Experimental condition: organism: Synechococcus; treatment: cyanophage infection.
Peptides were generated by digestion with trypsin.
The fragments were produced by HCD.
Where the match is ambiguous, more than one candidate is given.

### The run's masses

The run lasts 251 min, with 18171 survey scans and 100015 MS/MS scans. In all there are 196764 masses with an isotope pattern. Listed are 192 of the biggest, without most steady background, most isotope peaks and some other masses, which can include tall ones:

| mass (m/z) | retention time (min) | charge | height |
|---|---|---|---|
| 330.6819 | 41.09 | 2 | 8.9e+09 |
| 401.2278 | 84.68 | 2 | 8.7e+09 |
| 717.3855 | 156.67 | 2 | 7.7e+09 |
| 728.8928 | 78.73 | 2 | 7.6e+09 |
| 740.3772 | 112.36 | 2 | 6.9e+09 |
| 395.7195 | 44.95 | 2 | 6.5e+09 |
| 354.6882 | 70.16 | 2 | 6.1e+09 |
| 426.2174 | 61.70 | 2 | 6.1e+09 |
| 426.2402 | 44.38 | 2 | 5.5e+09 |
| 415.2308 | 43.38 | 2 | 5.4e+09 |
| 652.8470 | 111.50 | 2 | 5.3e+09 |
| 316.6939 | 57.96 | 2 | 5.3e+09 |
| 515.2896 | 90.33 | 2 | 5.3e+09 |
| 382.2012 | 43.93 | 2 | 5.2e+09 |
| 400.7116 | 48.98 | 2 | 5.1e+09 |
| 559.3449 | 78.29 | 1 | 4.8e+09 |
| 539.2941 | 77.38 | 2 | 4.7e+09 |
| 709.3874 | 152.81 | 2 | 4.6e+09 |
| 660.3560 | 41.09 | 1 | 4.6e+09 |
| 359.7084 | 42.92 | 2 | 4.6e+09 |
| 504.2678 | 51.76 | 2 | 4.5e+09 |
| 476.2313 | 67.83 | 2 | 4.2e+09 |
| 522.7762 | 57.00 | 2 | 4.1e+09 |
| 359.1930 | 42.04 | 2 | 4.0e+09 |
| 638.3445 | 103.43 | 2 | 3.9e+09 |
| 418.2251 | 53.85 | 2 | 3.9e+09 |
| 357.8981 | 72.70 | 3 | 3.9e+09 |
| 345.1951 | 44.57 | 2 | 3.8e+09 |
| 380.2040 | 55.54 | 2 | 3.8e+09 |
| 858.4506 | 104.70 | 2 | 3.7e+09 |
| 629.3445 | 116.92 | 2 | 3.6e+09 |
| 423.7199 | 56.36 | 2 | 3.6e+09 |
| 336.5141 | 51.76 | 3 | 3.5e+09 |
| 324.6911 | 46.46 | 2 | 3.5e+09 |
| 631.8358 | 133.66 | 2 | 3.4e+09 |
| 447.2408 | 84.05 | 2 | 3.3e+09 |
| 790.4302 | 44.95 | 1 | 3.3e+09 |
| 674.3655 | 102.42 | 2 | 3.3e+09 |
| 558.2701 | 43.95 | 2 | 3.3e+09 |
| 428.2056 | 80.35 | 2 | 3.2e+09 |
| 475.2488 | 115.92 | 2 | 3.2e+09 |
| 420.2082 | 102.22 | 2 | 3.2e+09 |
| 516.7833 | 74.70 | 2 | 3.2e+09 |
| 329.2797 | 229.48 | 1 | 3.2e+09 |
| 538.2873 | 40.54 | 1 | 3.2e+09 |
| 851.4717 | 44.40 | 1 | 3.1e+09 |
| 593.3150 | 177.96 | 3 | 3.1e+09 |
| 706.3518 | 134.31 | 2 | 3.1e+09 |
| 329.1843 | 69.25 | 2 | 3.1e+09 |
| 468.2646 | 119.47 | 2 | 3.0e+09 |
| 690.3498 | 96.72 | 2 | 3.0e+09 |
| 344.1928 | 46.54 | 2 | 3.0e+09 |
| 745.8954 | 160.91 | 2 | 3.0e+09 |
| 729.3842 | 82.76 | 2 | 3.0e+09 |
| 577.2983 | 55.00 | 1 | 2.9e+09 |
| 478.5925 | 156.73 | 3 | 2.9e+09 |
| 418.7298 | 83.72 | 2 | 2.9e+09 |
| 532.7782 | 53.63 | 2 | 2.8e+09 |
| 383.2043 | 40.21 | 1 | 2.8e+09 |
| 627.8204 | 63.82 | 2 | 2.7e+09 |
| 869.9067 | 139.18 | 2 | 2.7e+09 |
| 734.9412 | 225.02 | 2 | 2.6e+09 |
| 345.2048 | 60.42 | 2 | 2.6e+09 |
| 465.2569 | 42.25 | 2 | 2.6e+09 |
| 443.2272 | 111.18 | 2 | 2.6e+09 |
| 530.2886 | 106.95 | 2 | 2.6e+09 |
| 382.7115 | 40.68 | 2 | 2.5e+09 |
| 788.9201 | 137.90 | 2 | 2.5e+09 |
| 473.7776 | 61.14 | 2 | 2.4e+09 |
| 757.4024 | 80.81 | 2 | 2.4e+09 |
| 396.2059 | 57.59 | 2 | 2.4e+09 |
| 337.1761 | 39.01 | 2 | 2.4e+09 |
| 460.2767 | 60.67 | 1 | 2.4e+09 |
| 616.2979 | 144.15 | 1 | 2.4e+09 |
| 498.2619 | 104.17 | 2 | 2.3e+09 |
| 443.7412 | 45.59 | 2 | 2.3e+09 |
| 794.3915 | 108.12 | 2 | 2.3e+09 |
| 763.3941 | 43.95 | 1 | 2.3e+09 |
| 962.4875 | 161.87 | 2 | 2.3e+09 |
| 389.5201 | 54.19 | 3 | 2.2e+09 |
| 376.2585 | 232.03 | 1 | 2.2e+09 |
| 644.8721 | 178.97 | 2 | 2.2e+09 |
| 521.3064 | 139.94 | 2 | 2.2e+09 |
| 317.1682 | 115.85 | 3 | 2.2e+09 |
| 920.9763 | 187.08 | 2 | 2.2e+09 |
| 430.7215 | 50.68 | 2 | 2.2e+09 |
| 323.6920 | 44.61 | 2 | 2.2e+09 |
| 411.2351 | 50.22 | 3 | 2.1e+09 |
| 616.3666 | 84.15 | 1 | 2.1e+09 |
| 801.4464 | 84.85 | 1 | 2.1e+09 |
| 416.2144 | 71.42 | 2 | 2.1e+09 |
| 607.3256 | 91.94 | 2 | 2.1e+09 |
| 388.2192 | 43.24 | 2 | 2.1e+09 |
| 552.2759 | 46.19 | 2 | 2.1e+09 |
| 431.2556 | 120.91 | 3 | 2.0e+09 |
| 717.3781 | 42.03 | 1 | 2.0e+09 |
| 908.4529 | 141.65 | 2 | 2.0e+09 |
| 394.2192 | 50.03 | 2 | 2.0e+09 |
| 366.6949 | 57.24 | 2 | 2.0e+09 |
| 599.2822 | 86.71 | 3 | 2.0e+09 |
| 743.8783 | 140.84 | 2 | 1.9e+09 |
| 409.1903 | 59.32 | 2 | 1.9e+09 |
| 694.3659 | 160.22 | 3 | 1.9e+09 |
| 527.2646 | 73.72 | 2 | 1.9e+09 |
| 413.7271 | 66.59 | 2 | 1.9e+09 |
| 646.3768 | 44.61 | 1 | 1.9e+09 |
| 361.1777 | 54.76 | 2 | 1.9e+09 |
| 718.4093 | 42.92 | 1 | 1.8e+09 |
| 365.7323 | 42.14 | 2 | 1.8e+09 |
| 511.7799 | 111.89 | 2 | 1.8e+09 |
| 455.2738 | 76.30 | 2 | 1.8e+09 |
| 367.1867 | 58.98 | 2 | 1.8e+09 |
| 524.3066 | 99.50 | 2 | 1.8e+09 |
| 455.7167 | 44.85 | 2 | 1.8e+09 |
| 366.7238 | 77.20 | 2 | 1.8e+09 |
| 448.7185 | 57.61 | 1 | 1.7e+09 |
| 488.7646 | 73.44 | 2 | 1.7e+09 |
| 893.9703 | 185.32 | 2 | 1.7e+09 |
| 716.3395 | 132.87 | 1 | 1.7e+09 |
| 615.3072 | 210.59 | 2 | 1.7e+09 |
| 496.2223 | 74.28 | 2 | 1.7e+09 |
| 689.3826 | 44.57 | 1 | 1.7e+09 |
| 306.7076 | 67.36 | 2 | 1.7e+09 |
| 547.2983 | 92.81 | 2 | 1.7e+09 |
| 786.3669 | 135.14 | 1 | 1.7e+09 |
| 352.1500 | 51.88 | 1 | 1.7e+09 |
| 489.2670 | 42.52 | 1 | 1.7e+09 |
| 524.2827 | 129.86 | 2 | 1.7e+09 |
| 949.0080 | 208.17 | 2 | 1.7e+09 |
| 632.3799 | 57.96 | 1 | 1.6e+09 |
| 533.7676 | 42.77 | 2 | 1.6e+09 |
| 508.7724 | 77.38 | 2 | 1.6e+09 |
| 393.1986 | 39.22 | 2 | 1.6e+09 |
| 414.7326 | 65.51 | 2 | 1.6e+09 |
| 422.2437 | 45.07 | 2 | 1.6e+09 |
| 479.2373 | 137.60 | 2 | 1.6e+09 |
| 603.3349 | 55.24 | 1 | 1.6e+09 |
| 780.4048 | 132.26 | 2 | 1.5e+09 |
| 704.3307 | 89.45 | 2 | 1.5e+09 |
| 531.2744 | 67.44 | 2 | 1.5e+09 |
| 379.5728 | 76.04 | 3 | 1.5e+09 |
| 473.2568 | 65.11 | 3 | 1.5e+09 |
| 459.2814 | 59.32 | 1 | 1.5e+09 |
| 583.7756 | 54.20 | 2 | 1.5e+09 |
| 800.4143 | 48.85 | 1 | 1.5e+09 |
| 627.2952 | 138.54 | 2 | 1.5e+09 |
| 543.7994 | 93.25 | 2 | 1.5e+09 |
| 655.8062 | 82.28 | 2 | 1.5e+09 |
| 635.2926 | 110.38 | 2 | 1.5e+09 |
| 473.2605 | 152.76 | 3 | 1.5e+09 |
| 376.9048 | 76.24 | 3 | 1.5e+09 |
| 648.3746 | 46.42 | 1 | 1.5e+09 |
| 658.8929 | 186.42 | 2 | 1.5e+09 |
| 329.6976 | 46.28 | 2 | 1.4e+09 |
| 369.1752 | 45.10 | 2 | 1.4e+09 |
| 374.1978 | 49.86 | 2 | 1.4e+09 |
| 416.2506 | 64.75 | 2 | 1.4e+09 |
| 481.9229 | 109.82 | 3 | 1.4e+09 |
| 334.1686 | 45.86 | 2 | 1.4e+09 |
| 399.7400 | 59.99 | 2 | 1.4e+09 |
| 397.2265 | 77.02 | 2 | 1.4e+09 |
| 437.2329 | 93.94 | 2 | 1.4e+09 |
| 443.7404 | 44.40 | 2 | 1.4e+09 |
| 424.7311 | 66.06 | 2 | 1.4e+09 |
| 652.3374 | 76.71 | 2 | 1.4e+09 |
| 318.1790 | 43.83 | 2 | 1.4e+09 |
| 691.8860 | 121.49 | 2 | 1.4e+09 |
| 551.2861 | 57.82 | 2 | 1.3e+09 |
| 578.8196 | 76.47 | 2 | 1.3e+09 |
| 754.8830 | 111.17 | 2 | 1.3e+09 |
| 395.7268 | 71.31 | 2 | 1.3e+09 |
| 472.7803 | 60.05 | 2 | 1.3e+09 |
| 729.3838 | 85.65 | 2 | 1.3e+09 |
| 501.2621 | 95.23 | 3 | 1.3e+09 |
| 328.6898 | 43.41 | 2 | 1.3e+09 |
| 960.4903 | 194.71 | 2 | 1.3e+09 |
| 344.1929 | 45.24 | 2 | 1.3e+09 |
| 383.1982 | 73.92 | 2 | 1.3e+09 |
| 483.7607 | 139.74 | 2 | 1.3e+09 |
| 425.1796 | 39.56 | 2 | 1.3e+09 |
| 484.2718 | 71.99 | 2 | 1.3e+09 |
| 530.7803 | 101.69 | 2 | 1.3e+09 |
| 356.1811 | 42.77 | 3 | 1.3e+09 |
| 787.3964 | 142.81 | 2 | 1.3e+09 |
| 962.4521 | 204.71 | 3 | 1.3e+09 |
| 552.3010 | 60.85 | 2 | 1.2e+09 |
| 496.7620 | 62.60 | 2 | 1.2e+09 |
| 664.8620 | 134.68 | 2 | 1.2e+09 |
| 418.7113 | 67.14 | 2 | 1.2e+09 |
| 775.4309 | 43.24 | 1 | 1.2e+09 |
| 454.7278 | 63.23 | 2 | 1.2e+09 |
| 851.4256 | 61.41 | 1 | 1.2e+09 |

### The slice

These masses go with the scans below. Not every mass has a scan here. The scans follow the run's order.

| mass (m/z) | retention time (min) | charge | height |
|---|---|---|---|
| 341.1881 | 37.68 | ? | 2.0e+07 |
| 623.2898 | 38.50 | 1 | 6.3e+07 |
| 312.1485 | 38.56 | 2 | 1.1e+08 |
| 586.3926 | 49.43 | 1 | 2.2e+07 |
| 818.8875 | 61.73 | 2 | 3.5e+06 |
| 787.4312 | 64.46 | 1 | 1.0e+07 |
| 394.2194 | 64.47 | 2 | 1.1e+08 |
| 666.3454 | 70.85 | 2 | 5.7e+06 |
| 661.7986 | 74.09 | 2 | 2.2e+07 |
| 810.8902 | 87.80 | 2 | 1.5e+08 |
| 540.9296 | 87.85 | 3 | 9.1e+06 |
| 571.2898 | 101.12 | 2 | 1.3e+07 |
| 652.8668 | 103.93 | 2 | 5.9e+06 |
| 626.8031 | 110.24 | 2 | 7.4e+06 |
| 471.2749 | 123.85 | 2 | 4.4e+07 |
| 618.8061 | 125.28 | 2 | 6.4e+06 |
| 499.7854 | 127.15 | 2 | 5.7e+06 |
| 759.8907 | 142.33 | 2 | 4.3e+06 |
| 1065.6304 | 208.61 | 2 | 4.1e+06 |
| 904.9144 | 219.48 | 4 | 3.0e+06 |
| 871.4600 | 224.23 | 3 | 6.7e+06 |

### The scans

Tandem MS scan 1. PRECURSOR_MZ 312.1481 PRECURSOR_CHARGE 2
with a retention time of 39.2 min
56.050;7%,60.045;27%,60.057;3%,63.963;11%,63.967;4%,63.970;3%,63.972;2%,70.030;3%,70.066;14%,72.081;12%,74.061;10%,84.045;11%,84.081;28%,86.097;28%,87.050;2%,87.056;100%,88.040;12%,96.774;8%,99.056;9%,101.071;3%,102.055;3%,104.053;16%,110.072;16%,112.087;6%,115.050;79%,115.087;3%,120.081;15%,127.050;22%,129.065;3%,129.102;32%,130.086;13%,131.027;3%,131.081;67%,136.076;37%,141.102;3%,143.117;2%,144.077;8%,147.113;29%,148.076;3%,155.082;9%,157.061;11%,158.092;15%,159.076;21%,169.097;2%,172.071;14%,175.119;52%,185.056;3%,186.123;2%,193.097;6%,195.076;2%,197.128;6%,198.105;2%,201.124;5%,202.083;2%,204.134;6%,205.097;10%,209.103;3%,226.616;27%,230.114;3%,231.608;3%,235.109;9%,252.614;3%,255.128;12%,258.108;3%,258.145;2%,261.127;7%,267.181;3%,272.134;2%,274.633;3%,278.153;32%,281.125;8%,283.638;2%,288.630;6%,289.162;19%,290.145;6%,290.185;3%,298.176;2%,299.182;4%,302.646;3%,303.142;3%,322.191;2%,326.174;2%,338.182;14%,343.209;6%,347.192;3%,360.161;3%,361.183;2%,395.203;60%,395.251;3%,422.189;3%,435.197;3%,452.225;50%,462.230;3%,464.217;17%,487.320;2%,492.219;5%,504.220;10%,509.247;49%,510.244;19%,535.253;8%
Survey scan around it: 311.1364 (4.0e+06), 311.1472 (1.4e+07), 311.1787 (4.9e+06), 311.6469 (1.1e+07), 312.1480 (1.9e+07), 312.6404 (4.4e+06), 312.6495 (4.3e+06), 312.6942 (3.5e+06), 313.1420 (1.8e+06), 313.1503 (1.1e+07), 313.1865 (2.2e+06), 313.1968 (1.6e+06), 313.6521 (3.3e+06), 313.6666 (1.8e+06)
Rank 1: GGGGGYR (near certain)
Marked peaks:
| m/z | ion |
|---|---|
| 87.056 | a2 |
| 112.087 | imm. R-17 |
| 115.050 | b2 |
| 136.076 | imm. Y |
| 144.077 | a3 |
| 158.092 | y1-17 |
| 172.071 | b3 |
| 175.119 | y1 |
| 226.616 | y4^2 |
| 255.128 | y5^2 |
| 283.638 | y6^2 |
| 303.142 | p-18^2 |
| 338.182 | y2 |
| 395.203 | y3 |
| 435.197 | y4-17 |
| 452.225 | y4 |
| 492.219 | y5-17 |
| 509.247 | y5 |

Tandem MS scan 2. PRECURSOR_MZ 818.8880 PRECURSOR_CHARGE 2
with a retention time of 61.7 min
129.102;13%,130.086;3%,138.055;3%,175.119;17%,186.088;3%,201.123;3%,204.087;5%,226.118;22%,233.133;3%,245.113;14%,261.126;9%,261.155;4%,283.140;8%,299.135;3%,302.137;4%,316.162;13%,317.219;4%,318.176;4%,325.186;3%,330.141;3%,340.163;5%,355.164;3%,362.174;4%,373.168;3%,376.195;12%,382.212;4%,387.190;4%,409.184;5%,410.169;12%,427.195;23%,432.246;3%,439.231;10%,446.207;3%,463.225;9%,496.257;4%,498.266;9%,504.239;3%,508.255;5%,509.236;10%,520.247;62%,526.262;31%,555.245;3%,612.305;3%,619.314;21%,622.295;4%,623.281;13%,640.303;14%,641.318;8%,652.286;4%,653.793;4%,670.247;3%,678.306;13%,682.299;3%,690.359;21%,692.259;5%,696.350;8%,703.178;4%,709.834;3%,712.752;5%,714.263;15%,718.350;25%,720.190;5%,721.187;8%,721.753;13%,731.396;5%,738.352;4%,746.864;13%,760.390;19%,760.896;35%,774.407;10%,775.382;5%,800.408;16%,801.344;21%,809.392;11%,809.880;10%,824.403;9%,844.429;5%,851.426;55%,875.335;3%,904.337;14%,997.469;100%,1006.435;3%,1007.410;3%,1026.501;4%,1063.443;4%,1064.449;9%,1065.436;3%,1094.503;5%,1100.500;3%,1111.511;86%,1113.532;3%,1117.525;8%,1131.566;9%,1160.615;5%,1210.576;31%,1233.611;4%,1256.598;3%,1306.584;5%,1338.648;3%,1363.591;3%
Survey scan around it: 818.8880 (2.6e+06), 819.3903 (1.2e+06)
Rank 1: no confident match

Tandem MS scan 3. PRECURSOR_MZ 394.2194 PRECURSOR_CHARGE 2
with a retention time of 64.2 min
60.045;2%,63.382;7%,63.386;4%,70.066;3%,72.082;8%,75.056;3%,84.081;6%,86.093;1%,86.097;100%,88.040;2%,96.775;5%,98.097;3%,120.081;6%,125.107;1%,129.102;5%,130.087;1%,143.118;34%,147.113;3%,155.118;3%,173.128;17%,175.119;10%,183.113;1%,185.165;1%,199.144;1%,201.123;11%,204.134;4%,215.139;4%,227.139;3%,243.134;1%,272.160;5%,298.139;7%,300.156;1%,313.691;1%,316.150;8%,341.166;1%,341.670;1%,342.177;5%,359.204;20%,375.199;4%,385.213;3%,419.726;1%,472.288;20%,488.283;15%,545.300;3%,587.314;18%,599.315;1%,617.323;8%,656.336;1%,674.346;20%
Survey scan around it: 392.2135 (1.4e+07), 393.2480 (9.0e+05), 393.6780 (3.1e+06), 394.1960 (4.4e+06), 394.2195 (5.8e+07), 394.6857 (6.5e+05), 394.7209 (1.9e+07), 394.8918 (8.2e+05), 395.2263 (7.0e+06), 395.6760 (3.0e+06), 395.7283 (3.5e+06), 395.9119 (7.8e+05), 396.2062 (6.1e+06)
Rank 1: LSDLPSR (near certain)
Marked peaks:
| m/z | ion |
|---|---|
| 60.045 | imm. S |
| 70.066 | imm. P |
| 86.097 | imm. L/I |
| 88.040 | imm. D |
| 173.128 | a2 |
| 175.119 | y1 |
| 183.113 | b2-18 |
| 201.123 | b2 |
| 298.139 | b3-18 |
| 316.150 | b3 |
| 342.177 | y3-17 |
| 359.204 | y3 |
| 385.213 | p-18^2 |
| 472.288 | y4 |
| 587.314 | y5 |
| 656.336 | y6-18 |
| 674.346 | y6 |

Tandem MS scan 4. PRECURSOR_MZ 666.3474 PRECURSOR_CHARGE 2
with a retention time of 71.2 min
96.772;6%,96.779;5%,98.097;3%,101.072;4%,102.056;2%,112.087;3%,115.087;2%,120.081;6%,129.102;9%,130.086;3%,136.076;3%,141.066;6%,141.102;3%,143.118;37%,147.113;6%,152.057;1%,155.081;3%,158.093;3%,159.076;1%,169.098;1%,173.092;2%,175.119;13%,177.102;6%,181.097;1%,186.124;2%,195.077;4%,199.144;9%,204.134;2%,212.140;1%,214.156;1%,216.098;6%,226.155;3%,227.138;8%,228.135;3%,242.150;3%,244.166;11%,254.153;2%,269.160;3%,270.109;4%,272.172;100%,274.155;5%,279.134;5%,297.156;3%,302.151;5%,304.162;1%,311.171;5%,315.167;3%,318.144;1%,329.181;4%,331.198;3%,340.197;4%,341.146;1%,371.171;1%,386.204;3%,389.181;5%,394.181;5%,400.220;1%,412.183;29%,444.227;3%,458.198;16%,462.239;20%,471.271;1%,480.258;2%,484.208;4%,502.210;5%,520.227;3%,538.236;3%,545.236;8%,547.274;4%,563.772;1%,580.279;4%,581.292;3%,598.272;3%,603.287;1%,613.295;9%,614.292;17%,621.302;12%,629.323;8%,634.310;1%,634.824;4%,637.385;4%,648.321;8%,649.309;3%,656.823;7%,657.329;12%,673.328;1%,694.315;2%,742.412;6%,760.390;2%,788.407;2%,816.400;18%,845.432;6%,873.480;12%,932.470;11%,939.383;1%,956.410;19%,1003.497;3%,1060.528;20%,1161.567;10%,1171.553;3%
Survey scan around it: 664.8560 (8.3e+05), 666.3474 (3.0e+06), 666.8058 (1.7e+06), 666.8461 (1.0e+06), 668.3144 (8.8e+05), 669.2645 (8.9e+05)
Rank 1: GLTGASGGAITDSPK (near certain)
Marked peaks:
| m/z | ion |
|---|---|
| 129.102 | y1-18 |
| 130.086 | y1-17 |
| 143.118 | a2 |
| 147.113 | y1 |
| 216.098 | internal GAS |
| 226.155 | y2-18 |
| 227.138 | y2-17 |
| 242.150 | internal GAI |
| 244.166 | y2 |
| 254.153 | b3-18 |
| 311.171 | b4-18 |
| 329.181 | b4 |
| 331.198 | y3 |
| 400.220 | b5 |
| 547.274 | y5 |
| 581.292 | y13^2 |
| 629.323 | y14-17^2 |
| 845.432 | y9 |
| 932.470 | y10 |
| 1003.497 | y11 |
| 1060.528 | y12 |
| 1161.567 | y13 |

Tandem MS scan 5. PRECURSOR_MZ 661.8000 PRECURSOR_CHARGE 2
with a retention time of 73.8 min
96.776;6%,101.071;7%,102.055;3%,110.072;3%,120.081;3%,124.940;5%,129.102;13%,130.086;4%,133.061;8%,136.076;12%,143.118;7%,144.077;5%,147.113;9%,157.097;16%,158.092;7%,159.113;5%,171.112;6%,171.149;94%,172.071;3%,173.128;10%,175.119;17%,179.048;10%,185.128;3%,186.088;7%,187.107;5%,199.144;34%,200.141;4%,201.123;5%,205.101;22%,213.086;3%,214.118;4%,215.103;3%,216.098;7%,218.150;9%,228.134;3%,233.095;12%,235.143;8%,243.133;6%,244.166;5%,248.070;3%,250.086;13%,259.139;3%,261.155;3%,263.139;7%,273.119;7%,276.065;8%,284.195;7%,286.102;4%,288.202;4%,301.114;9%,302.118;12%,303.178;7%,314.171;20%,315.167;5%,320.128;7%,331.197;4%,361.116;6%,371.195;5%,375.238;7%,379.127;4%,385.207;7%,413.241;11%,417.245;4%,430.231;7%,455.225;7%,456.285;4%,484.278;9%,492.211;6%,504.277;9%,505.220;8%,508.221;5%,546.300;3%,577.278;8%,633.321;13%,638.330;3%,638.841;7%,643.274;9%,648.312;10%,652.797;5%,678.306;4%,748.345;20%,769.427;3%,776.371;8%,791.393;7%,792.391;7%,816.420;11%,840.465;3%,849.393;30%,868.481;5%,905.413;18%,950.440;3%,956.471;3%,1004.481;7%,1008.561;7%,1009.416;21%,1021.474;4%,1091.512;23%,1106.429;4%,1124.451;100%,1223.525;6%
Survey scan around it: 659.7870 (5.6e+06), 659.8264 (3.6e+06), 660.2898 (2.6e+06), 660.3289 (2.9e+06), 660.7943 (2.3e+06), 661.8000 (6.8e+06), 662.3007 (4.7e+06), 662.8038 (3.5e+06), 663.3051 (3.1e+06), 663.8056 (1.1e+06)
Rank 1: VVDC[+57.0215]TDEESLR (near certain)
Marked peaks:
| m/z | ion |
|---|---|
| 102.055 | imm. E |
| 158.092 | y1-17 |
| 171.149 | a2 |
| 173.128 | internal SL-28 |
| 175.119 | y1 |
| 187.107 | internal VD-28 |
| 199.144 | b2 |
| 201.123 | internal SL |
| 215.103 | internal VD |
| 248.070 | internal DC[+57.0215]-28 |
| 276.065 | internal DC[+57.0215] |
| 288.202 | y2 |
| 314.171 | b3 |
| 375.238 | y3 |
| 504.277 | y4 |
| 505.220 | y8^2 |
| 633.321 | y5 |
| 652.797 | p-18^2 |
| 748.345 | y6 |
| 849.393 | y7 |
| 1009.416 | y8 |
| 1106.429 | y9-18 |
| 1124.451 | y9 |
| 1223.525 | y10 |

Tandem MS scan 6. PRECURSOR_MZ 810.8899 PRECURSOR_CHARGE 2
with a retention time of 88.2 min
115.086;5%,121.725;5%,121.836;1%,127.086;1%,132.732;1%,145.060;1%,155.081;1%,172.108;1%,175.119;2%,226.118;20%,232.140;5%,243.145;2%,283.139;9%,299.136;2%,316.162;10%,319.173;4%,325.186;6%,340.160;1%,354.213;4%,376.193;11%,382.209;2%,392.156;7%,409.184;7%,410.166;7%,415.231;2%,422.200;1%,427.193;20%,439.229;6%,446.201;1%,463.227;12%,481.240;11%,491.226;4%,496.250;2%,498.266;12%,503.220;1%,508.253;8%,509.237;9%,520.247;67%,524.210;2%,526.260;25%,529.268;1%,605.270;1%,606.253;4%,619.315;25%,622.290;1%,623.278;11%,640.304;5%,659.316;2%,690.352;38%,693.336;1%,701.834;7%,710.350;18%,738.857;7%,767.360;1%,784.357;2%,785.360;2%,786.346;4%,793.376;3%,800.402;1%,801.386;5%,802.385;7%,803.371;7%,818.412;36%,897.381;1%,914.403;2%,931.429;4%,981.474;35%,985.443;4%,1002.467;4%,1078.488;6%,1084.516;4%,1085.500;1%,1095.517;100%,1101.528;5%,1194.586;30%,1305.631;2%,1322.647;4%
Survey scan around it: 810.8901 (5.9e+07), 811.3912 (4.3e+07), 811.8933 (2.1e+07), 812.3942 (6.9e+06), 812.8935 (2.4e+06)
Rank 1: SGGPQVNYQAVGSGSGR (near certain)
Marked peaks:
| m/z | ion |
|---|---|
| 127.086 | internal GP-28 |
| 145.060 | b2 |
| 155.081 | internal GP |
| 175.119 | y1 |
| 226.118 | internal PQ |
| 232.140 | y2 |
| 283.139 | internal GPQ |
| 299.136 | b4 |
| 319.173 | y3 |
| 325.186 | internal PQV |
| 340.160 | internal GGPQ |
| 376.193 | y4 |
| 382.209 | internal GPQV |
| 409.184 | b5-18 |
| 410.166 | b5-17 |
| 427.193 | b5 |
| 439.229 | internal PQVN |
| 446.201 | y5-17 |
| 463.227 | y5 |
| 498.266 | a6 |
| 503.220 | y6-17 |
| 508.253 | b6-18 |
| 509.237 | b6-17 |
| 520.247 | y6 |
| 526.260 | b6 |
| 619.315 | y7 |
| 622.290 | b7-18 |
| 623.278 | b7-17 |
| 640.304 | b7 |
| 690.352 | y8 |
| 701.834 | y14-17^2 |
| 710.350 | y14^2 |
| 738.857 | y15^2 |
| 785.360 | b8-18 |
| 786.346 | b8-17 |
| 800.402 | y9-18 |
| 801.386 | y9-17 |
| 802.385 | p-17^2 |
| 803.371 | b8 |
| 818.412 | y9 |
| 914.403 | b9-17 |
| 931.429 | b9 |
| 981.474 | y10 |
| 985.443 | b10-17 |
| 1002.467 | b10 |
| 1078.488 | y11-17 |
| 1084.516 | b11-17 |
| 1095.517 | y11 |
| 1101.528 | b11 |
| 1194.586 | y12 |
| 1305.631 | y13-17 |
| 1322.647 | y13 |

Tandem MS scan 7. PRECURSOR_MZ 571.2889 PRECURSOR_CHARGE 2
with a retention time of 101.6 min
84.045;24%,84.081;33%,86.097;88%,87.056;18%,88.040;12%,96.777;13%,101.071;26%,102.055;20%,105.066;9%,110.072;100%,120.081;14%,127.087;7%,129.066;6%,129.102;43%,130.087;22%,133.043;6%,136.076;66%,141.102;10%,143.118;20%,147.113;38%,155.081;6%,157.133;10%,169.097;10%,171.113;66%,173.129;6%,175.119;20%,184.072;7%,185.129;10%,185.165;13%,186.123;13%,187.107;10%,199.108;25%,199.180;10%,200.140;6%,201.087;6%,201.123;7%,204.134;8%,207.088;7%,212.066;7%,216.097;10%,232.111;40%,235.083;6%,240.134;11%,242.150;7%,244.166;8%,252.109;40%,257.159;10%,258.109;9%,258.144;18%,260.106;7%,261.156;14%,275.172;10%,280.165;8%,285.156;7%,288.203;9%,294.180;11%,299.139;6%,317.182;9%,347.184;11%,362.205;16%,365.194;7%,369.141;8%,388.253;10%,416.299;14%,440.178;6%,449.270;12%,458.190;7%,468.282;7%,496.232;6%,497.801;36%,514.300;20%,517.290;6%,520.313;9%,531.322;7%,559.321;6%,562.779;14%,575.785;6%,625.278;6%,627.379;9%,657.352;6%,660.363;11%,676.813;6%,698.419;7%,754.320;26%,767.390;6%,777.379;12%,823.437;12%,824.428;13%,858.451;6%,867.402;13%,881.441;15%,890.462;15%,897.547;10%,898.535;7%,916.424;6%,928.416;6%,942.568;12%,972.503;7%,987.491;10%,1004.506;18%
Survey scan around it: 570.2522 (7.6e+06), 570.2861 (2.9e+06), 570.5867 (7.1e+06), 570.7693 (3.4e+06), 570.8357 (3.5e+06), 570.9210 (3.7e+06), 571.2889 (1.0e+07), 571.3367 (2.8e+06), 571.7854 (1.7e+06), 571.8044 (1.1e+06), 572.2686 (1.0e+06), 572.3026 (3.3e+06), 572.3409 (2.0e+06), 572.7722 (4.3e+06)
Rank 1: HNLMEELQK (near certain)
Marked peaks:
| m/z | ion |
|---|---|
| 84.045 | imm. E-18 |
| 84.081 | imm. K-17 |
| 86.097 | imm. L/I |
| 87.056 | imm. N |
| 101.071 | imm. Q |
| 102.055 | imm. E |
| 110.072 | imm. H |
| 129.102 | y1-18 |
| 130.087 | y1-17 |
| 147.113 | y1 |
| 235.083 | b2-17 |
| 252.109 | b2 |
| 257.159 | y2-18 |
| 258.144 | y2-17 |
| 275.172 | y2 |
| 347.184 | b3-18 |
| 365.194 | b3 |
| 388.253 | y3 |
| 496.232 | b4 |
| 517.290 | y4 |
| 562.779 | p-17^2 |
| 625.278 | b5 |
| 754.320 | b6 |
| 777.379 | y6 |
| 867.402 | b7 |
| 890.462 | y7 |
| 987.491 | y8-17 |
| 1004.506 | y8 |

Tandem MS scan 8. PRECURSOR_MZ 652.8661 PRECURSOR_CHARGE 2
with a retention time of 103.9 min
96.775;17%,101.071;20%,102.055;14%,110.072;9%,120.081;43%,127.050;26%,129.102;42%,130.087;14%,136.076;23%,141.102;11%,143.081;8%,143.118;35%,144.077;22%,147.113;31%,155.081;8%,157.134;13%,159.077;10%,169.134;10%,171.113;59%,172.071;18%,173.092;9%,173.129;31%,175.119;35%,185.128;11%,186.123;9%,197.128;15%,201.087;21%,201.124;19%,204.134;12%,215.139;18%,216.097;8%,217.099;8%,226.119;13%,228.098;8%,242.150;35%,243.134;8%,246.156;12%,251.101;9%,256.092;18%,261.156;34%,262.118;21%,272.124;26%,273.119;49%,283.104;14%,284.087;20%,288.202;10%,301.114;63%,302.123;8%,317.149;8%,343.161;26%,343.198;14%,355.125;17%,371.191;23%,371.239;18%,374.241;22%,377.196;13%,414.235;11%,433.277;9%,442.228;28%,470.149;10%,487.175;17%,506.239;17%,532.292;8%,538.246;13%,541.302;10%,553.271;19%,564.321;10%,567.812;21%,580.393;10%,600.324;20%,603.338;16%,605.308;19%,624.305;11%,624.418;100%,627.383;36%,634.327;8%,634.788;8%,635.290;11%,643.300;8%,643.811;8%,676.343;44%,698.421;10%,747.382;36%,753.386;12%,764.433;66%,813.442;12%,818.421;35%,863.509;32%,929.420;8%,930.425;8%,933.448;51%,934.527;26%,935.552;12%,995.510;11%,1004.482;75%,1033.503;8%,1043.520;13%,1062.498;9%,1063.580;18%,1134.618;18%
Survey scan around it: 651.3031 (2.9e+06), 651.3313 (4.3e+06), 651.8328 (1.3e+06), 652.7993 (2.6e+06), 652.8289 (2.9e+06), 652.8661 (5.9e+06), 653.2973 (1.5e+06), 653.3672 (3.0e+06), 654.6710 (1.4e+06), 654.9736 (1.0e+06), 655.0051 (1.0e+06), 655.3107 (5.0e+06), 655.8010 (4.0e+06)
Rank 1: VAAEAVLSMTK[+57.0215]K (likely); else VAAEAVLSM[+57.0215]TKK (long shot)
Positional isomers that this scan does not fully resolve.
Marked peaks, assuming the first:
| m/z | ion |
|---|---|
| 102.055 | imm. E |
| 129.102 | y1-18 |
| 130.087 | y1-17 |
| 143.118 | a2 |
| 147.113 | y1 |
| 171.113 | b2 |
| 242.150 | b3 |
| 272.124 | internal AAE |
| 343.161 | internal AAEA |
| 343.198 | a4 |
| 371.191 | b4 |
| 414.235 | a5 |
| 433.277 | y3 |
| 442.228 | b5 |
| 532.292 | y9^2 |
| 541.302 | b6 |
| 564.321 | y4 |
| 567.812 | y10^2 |
| 603.338 | y11^2 |
| 634.327 | y5-17 |
| 764.433 | y6 |
| 863.509 | y7 |
| 1063.580 | y9 |
| 1134.618 | y10 |

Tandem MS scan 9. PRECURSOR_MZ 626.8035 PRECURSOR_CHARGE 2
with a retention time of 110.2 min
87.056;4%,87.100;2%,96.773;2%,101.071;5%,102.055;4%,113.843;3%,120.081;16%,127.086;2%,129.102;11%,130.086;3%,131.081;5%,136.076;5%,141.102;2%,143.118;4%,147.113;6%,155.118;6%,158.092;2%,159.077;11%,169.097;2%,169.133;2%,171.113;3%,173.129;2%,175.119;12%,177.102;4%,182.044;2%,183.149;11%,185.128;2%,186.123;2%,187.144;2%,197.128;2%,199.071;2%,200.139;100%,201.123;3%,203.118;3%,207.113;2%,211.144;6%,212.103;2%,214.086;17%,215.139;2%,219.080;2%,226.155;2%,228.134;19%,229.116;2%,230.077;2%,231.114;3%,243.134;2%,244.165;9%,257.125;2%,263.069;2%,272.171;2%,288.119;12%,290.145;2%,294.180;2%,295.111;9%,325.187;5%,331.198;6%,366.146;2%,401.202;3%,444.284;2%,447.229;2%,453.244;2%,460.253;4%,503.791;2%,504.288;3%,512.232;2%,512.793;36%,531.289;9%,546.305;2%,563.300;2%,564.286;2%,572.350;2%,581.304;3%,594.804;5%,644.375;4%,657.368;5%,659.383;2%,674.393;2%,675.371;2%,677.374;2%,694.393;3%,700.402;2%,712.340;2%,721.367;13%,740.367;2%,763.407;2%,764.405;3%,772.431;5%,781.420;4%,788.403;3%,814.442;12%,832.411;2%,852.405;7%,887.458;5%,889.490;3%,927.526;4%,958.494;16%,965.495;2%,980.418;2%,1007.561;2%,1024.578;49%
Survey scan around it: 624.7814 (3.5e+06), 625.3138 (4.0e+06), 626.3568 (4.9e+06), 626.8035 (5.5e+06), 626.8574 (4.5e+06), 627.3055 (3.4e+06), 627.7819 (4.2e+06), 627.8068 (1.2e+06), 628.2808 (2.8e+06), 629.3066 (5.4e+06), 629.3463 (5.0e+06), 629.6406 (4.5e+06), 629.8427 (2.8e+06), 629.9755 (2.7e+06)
Rank 1: FM[+15.9949]ADQIAAVDR (very likely)
Marked peaks:
| m/z | ion |
|---|---|
| 101.071 | imm. Q |
| 120.081 | imm. F |
| 158.092 | y1-17 |
| 175.119 | y1 |
| 231.114 | b2-64 |
| 290.145 | y2 |
| 295.111 | b2 |
| 366.146 | b3 |
| 460.253 | y4 |
| 531.289 | y5 |
| 594.804 | p-64^2 |
| 644.375 | y6 |
| 772.431 | y7 |
| 887.458 | y8 |
| 958.494 | y9 |

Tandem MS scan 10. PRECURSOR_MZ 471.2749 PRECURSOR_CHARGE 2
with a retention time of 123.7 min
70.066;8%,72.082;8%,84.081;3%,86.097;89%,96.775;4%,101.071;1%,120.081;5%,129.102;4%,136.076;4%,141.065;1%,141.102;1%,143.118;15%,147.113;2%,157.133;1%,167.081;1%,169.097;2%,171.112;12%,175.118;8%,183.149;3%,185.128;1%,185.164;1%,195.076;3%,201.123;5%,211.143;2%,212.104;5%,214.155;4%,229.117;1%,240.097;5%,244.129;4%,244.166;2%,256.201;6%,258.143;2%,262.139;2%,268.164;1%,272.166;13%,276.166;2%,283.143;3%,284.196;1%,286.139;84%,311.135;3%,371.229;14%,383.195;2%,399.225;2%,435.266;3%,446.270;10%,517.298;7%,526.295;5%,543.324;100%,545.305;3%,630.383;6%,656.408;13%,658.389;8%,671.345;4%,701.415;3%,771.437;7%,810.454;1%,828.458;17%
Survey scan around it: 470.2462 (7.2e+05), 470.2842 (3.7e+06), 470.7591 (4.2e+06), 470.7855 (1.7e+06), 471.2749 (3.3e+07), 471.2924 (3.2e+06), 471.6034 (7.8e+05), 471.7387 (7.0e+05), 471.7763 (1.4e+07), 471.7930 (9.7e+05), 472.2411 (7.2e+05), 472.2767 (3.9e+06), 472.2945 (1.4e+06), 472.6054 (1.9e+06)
Rank 1: LGDLPGLTR (near certain)
Marked peaks:
| m/z | ion |
|---|---|
| 70.066 | imm. P |
| 86.097 | imm. L/I |
| 143.118 | a2 |
| 171.112 | b2 |
| 175.118 | y1 |
| 183.149 | internal LP-28 |
| 201.123 | internal DL-28 |
| 211.143 | internal LP |
| 229.117 | internal DL |
| 258.143 | a3 |
| 268.164 | internal LPG |
| 272.166 | y5^2 |
| 276.166 | y2 |
| 286.139 | b3 |
| 371.229 | a4 |
| 383.195 | internal GDLP |
| 399.225 | b4 |
| 446.270 | y4 |
| 526.295 | y5-17 |
| 543.324 | y5 |
| 656.408 | y6 |
| 771.437 | y7 |
| 810.454 | y8-18 |
| 828.458 | y8 |

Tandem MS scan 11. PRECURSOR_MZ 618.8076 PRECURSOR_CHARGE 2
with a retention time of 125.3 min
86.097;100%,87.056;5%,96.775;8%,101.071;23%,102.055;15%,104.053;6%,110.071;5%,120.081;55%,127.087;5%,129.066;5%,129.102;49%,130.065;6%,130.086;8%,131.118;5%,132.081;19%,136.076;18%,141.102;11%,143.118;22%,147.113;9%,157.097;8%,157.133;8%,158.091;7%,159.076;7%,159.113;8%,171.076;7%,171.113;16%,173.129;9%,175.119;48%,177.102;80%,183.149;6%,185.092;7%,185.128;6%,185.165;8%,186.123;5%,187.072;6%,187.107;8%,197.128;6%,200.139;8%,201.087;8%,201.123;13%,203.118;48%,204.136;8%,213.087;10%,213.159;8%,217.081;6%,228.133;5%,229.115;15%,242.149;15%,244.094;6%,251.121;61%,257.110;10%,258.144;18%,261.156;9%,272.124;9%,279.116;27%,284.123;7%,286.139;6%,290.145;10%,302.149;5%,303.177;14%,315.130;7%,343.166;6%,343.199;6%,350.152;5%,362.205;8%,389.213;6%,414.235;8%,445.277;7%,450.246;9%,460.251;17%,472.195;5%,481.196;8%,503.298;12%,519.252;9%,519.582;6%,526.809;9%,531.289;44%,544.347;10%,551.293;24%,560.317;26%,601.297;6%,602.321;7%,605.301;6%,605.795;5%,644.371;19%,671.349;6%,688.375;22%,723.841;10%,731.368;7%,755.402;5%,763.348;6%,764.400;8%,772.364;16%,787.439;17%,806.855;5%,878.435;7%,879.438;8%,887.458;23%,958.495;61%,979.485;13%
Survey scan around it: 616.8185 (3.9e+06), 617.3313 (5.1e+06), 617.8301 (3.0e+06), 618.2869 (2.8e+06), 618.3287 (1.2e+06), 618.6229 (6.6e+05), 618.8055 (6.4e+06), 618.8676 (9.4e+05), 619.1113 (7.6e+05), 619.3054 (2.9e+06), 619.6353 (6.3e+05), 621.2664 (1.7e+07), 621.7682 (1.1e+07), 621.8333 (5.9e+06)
Relative to scan 9, this peptide measures about 15.99 Da lighter. Recurring here: scan 9's y1, y2, y4, y5, y6, y8 and y9. Moved by the same mass: scan 9's b2 to 279.116, b3 to 350.152.
Rank 1: FMADQIAAVDR (near certain)
Marked peaks:
| m/z | ion |
|---|---|
| 86.097 | imm. L/I |
| 101.071 | imm. Q |
| 104.053 | imm. M |
| 120.081 | imm. F |
| 158.091 | y1-17 |
| 175.119 | y1 |
| 242.149 | internal AAV |
| 251.121 | a2 |
| 279.116 | b2 |
| 286.139 | internal AVD |
| 290.145 | y2 |
| 315.130 | internal ADQ |
| 350.152 | b3 |
| 389.213 | y3 |
| 460.251 | y4 |
| 531.289 | y5 |
| 644.371 | y6 |
| 755.402 | y7-17 |
| 887.458 | y8 |
| 958.495 | y9 |

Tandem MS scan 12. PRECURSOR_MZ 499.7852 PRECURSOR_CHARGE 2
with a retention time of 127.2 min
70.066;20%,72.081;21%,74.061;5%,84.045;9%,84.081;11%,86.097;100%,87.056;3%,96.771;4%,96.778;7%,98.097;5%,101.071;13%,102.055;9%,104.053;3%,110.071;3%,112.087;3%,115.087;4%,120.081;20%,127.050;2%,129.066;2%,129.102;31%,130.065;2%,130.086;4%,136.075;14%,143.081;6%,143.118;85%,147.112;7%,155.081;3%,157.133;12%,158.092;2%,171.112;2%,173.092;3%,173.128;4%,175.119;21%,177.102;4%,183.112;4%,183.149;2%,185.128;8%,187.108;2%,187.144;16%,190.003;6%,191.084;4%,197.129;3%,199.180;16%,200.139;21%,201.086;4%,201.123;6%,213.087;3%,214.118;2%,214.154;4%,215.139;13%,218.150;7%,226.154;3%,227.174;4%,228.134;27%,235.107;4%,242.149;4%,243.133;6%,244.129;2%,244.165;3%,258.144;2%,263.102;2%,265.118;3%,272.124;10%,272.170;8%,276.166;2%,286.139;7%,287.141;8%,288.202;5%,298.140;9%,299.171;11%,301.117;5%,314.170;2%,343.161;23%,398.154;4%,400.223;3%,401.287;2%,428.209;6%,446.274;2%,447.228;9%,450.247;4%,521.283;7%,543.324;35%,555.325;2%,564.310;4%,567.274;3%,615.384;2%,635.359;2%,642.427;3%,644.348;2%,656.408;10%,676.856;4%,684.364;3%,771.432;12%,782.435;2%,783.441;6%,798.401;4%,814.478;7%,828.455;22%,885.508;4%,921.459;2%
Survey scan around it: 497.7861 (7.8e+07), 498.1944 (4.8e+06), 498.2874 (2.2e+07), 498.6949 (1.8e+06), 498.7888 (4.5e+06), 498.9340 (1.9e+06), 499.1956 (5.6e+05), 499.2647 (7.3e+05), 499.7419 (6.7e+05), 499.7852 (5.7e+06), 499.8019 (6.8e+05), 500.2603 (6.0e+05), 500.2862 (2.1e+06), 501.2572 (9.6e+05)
Compared with scan 10, the neutral mass is about 57.02 Da heavier. Recurring here: scan 10's y1, y2, y4, y5, y6, y7 and y8. Moved by the same mass: that scan's b2 to 228.134, b3 to 343.161.
Rank 1: [+57.0215]-LGDLPGLTR (very likely)
Marked peaks:
| m/z | ion |
|---|---|
| 70.066 | imm. P |
| 74.061 | imm. T |
| 86.097 | imm. L/I |
| 112.087 | imm. R-17 |
| 143.118 | a1 |
| 155.081 | internal PG |
| 158.092 | y1-17 |
| 171.112 | b1 |
| 175.119 | y1 |
| 187.144 | internal LT-28 |
| 197.129 | internal LT-18 |
| 200.139 | a2 |
| 215.139 | internal LT |
| 228.134 | b2 |
| 276.166 | y2 |
| 286.139 | internal GDL |
| 343.161 | b3 |
| 446.274 | y4 |
| 543.324 | y5 |
| 656.408 | y6 |
| 771.432 | y7 |
| 828.455 | y8 |

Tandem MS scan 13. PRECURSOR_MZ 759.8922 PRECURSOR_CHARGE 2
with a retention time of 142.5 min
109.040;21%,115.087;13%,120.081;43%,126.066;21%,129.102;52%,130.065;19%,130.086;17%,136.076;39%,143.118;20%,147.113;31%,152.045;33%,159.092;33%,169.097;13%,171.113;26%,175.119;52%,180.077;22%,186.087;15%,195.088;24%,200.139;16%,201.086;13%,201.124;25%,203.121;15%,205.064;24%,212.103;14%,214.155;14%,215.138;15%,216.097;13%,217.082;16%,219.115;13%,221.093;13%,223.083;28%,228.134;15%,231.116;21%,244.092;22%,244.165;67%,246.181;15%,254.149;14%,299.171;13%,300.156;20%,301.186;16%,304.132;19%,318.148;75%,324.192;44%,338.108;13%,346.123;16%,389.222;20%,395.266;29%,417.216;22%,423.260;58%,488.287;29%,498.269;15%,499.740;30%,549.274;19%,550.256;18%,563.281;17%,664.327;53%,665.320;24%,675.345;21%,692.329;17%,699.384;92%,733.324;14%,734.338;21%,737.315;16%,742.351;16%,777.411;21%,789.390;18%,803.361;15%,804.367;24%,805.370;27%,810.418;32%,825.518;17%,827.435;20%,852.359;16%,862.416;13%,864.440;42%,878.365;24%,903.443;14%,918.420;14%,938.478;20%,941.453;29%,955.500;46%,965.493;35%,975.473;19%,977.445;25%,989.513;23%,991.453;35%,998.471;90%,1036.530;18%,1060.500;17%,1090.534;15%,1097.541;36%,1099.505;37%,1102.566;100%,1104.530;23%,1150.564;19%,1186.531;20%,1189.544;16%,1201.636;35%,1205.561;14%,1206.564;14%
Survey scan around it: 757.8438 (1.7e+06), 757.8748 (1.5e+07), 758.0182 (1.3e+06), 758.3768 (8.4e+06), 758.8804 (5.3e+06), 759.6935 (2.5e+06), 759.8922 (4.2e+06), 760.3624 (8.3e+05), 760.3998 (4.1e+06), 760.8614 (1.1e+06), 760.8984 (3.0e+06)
Rank 1: IGM[+15.9949]VFQQPNPFPK (near certain)
Marked peaks:
| m/z | ion |
|---|---|
| 120.081 | imm. F |
| 129.102 | y1-18 |
| 130.086 | y1-17 |
| 143.118 | a2 |
| 147.113 | y1 |
| 171.113 | b2 |
| 244.165 | y2 |
| 254.149 | b3-64 |
| 304.132 | internal GM[+15.9949]V |
| 318.148 | b3 |
| 389.222 | a4 |
| 417.216 | b4 |
| 488.287 | y4 |
| 699.384 | y6 |
| 810.418 | y7-17 |
| 827.435 | y7 |
| 938.478 | y8-17 |
| 955.500 | y8 |
| 1102.566 | y9 |
| 1201.636 | y10 |

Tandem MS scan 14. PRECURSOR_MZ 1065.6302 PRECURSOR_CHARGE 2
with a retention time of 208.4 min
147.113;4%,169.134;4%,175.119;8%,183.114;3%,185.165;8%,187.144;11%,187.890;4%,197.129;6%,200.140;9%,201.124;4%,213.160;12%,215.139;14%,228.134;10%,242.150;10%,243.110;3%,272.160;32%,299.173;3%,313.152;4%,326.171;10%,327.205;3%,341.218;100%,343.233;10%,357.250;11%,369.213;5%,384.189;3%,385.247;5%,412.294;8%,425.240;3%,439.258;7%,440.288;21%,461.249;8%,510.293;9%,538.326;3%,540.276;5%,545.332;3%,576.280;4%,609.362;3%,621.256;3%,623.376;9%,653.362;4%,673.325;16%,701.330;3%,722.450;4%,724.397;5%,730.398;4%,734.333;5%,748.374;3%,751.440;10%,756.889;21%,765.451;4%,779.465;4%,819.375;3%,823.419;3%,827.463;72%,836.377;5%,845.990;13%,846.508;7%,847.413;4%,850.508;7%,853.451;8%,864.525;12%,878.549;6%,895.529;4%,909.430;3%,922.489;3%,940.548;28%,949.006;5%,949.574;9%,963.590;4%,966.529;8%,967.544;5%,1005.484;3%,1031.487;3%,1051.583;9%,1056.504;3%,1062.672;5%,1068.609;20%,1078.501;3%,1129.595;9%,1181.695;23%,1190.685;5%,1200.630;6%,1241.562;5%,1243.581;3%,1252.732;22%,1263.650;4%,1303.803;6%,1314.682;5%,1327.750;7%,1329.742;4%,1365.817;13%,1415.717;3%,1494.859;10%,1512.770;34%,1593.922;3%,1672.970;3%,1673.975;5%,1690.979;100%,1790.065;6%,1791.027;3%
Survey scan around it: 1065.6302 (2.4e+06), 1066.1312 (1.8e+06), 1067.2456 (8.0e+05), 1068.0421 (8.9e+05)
Rank 1: VLQVPVELALQLPGQTTPVK (near certain)
Marked peaks:
| m/z | ion |
|---|---|
| 147.113 | y1 |
| 169.134 | internal VP-28 |
| 185.165 | a2 |
| 197.129 | internal VP |
| 200.140 | internal QV-28 |
| 213.160 | b2 |
| 228.134 | internal QV |
| 242.150 | internal LQ |
| 326.171 | internal PVE |
| 341.218 | b3 |
| 343.233 | y3 |
| 384.189 | internal PGQT |
| 412.294 | a4 |
| 425.240 | internal VPVE |
| 439.258 | internal PVEL |
| 440.288 | b4 |
| 510.293 | internal PVELA |
| 545.332 | y5 |
| 623.376 | internal PVELAL |
| 765.451 | b7 |
| 827.463 | y8 |
| 845.990 | y16^2 |
| 878.549 | b8 |
| 895.529 | y17^2 |
| 940.548 | y9 |
| 949.574 | b9 |
| 1051.583 | y10-17 |
| 1062.672 | b10 |
| 1068.609 | y10 |
| 1181.695 | y11 |
| 1252.732 | y12 |
| 1303.803 | b12 |
| 1365.817 | y13 |
| 1494.859 | y14 |
| 1593.922 | y15 |
| 1672.970 | y16-18 |
| 1673.975 | y16-18 13C |
| 1690.979 | y16 |
| 1790.065 | y17 |

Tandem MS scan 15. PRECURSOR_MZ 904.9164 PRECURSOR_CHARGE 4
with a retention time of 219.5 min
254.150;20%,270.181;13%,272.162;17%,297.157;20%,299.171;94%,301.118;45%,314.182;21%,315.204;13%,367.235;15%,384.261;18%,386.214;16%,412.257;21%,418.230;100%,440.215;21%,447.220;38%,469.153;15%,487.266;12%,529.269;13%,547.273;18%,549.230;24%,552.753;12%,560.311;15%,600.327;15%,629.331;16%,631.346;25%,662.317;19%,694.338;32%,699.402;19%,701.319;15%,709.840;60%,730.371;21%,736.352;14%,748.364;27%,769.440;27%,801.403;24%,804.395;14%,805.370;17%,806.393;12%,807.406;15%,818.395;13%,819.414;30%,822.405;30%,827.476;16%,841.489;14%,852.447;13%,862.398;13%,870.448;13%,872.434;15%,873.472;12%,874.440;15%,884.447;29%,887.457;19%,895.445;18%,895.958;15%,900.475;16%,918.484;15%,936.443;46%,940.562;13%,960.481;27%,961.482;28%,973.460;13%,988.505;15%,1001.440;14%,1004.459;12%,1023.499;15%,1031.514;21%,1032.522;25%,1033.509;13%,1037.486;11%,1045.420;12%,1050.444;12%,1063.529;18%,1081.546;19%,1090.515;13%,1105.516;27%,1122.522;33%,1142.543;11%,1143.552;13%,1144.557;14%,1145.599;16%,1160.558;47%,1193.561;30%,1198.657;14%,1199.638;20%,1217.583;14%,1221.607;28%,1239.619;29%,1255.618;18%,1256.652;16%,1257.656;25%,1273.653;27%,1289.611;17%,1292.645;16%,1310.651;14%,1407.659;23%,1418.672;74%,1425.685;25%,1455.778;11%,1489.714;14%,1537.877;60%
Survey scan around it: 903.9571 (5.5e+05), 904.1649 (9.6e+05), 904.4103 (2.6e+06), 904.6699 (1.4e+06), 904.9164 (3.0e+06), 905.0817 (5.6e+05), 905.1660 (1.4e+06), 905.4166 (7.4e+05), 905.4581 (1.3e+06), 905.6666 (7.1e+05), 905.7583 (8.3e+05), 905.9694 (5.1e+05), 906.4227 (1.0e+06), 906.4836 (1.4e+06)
Rank 1: no confident match

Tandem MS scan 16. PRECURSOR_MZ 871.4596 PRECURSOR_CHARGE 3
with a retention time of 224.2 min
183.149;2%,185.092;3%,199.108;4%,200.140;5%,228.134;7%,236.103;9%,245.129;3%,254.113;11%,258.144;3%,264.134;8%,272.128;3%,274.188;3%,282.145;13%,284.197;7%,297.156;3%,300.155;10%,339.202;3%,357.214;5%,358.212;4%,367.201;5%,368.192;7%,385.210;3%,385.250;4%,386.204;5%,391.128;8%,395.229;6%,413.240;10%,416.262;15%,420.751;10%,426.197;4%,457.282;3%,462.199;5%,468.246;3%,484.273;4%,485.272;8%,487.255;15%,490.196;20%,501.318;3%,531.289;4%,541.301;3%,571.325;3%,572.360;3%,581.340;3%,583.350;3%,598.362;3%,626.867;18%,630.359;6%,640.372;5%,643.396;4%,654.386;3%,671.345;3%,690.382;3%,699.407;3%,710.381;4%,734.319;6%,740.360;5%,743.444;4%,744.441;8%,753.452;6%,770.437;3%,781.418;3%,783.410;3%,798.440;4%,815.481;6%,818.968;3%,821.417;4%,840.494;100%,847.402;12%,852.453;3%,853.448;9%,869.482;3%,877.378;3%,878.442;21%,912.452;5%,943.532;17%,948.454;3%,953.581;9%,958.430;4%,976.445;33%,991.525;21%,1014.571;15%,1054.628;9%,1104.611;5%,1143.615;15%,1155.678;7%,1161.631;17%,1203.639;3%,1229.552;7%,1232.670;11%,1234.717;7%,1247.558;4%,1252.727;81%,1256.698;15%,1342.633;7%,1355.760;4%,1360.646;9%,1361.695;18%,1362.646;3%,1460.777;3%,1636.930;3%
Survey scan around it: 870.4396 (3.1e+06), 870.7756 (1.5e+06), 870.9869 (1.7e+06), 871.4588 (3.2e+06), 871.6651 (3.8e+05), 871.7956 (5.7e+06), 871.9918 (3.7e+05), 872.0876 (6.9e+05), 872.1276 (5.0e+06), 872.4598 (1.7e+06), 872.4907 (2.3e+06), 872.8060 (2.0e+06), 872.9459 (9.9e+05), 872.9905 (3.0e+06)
Rank 1: VDM[+15.9949]GAPFLEPSSIPTTLPLVDGLAR (near certain)
Marked peaks:
| m/z | ion |
|---|---|
| 185.092 | internal PS |
| 199.108 | internal PT |
| 245.129 | internal PF |
| 282.145 | internal PTT-18 |
| 300.155 | internal PTT |
| 358.212 | internal PFL |
| 385.210 | internal PSSI |
| 391.128 | internal DM[+15.9949]GA |
| 413.240 | internal IPTT |
| 416.262 | y4 |
| 420.751 | y8^2 |
| 426.197 | b5-64 |
| 462.199 | a5 |
| 487.255 | internal PFLE |
| 490.196 | b5 |
| 531.289 | y5 |
| 626.867 | y12^2 |
| 630.359 | y6 |
| 671.345 | internal PFLEPS |
| 734.319 | b7 |
| 743.444 | y7 |
| 770.437 | y15^2 |
| 818.968 | y16^2 |
| 840.494 | y8 |
| 847.402 | b8 |
| 912.452 | b9-64 |
| 948.454 | a9 |
| 953.581 | y9 |
| 958.430 | b9-18 |
| 976.445 | b9 |
| 1054.628 | y10 |
| 1155.678 | y11 |
| 1229.552 | b12-18 |
| 1234.717 | y12-18 |
| 1247.558 | b12 |
| 1252.727 | y12 |
| 1342.633 | b13-18 |
| 1360.646 | b13 |
| 1636.930 | y16 |
Another precursor seems to contribute: NLSAVLEAAGATAAQVVR (2+, m/z 870.99): b2 228.134, y2 274.188, b4 386.204, b5 485.272, y4 501.318, y7 744.441, b8 798.440, y10 943.532, y11 1014.571, y12 1143.615, y13 1256.698, y14 1355.760

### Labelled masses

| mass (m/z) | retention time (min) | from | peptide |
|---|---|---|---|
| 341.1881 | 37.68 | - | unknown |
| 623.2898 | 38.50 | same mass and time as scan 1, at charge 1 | GGGGGYR |
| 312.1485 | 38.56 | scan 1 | GGGGGYR |
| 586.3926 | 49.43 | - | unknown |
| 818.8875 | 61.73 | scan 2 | unknown |
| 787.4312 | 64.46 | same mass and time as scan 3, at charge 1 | LSDLPSR |
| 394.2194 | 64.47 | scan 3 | LSDLPSR |
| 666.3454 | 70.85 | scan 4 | GLTGASGGAITDSPK |
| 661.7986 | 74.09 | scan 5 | VVDC[+57.0215]TDEESLR |
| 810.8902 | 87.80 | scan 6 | SGGPQVNYQAVGSGSGR |
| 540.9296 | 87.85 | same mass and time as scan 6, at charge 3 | SGGPQVNYQAVGSGSGR |
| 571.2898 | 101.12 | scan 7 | HNLMEELQK |
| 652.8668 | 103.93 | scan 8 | VAAEAVLSMTK[+57.0215]K (uncertain) |
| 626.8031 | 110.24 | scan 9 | FM[+15.9949]ADQIAAVDR |
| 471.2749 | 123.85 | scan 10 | LGDLPGLTR |
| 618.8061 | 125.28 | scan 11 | FMADQIAAVDR |
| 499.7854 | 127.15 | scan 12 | [+57.0215]-LGDLPGLTR |
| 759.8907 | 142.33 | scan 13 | IGM[+15.9949]VFQQPNPFPK |
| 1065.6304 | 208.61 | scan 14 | VLQVPVELALQLPGQTTPVK |
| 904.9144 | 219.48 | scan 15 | unknown |
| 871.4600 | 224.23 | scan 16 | VDM[+15.9949]GAPFLEPSSIPTTLPLVDGLAR |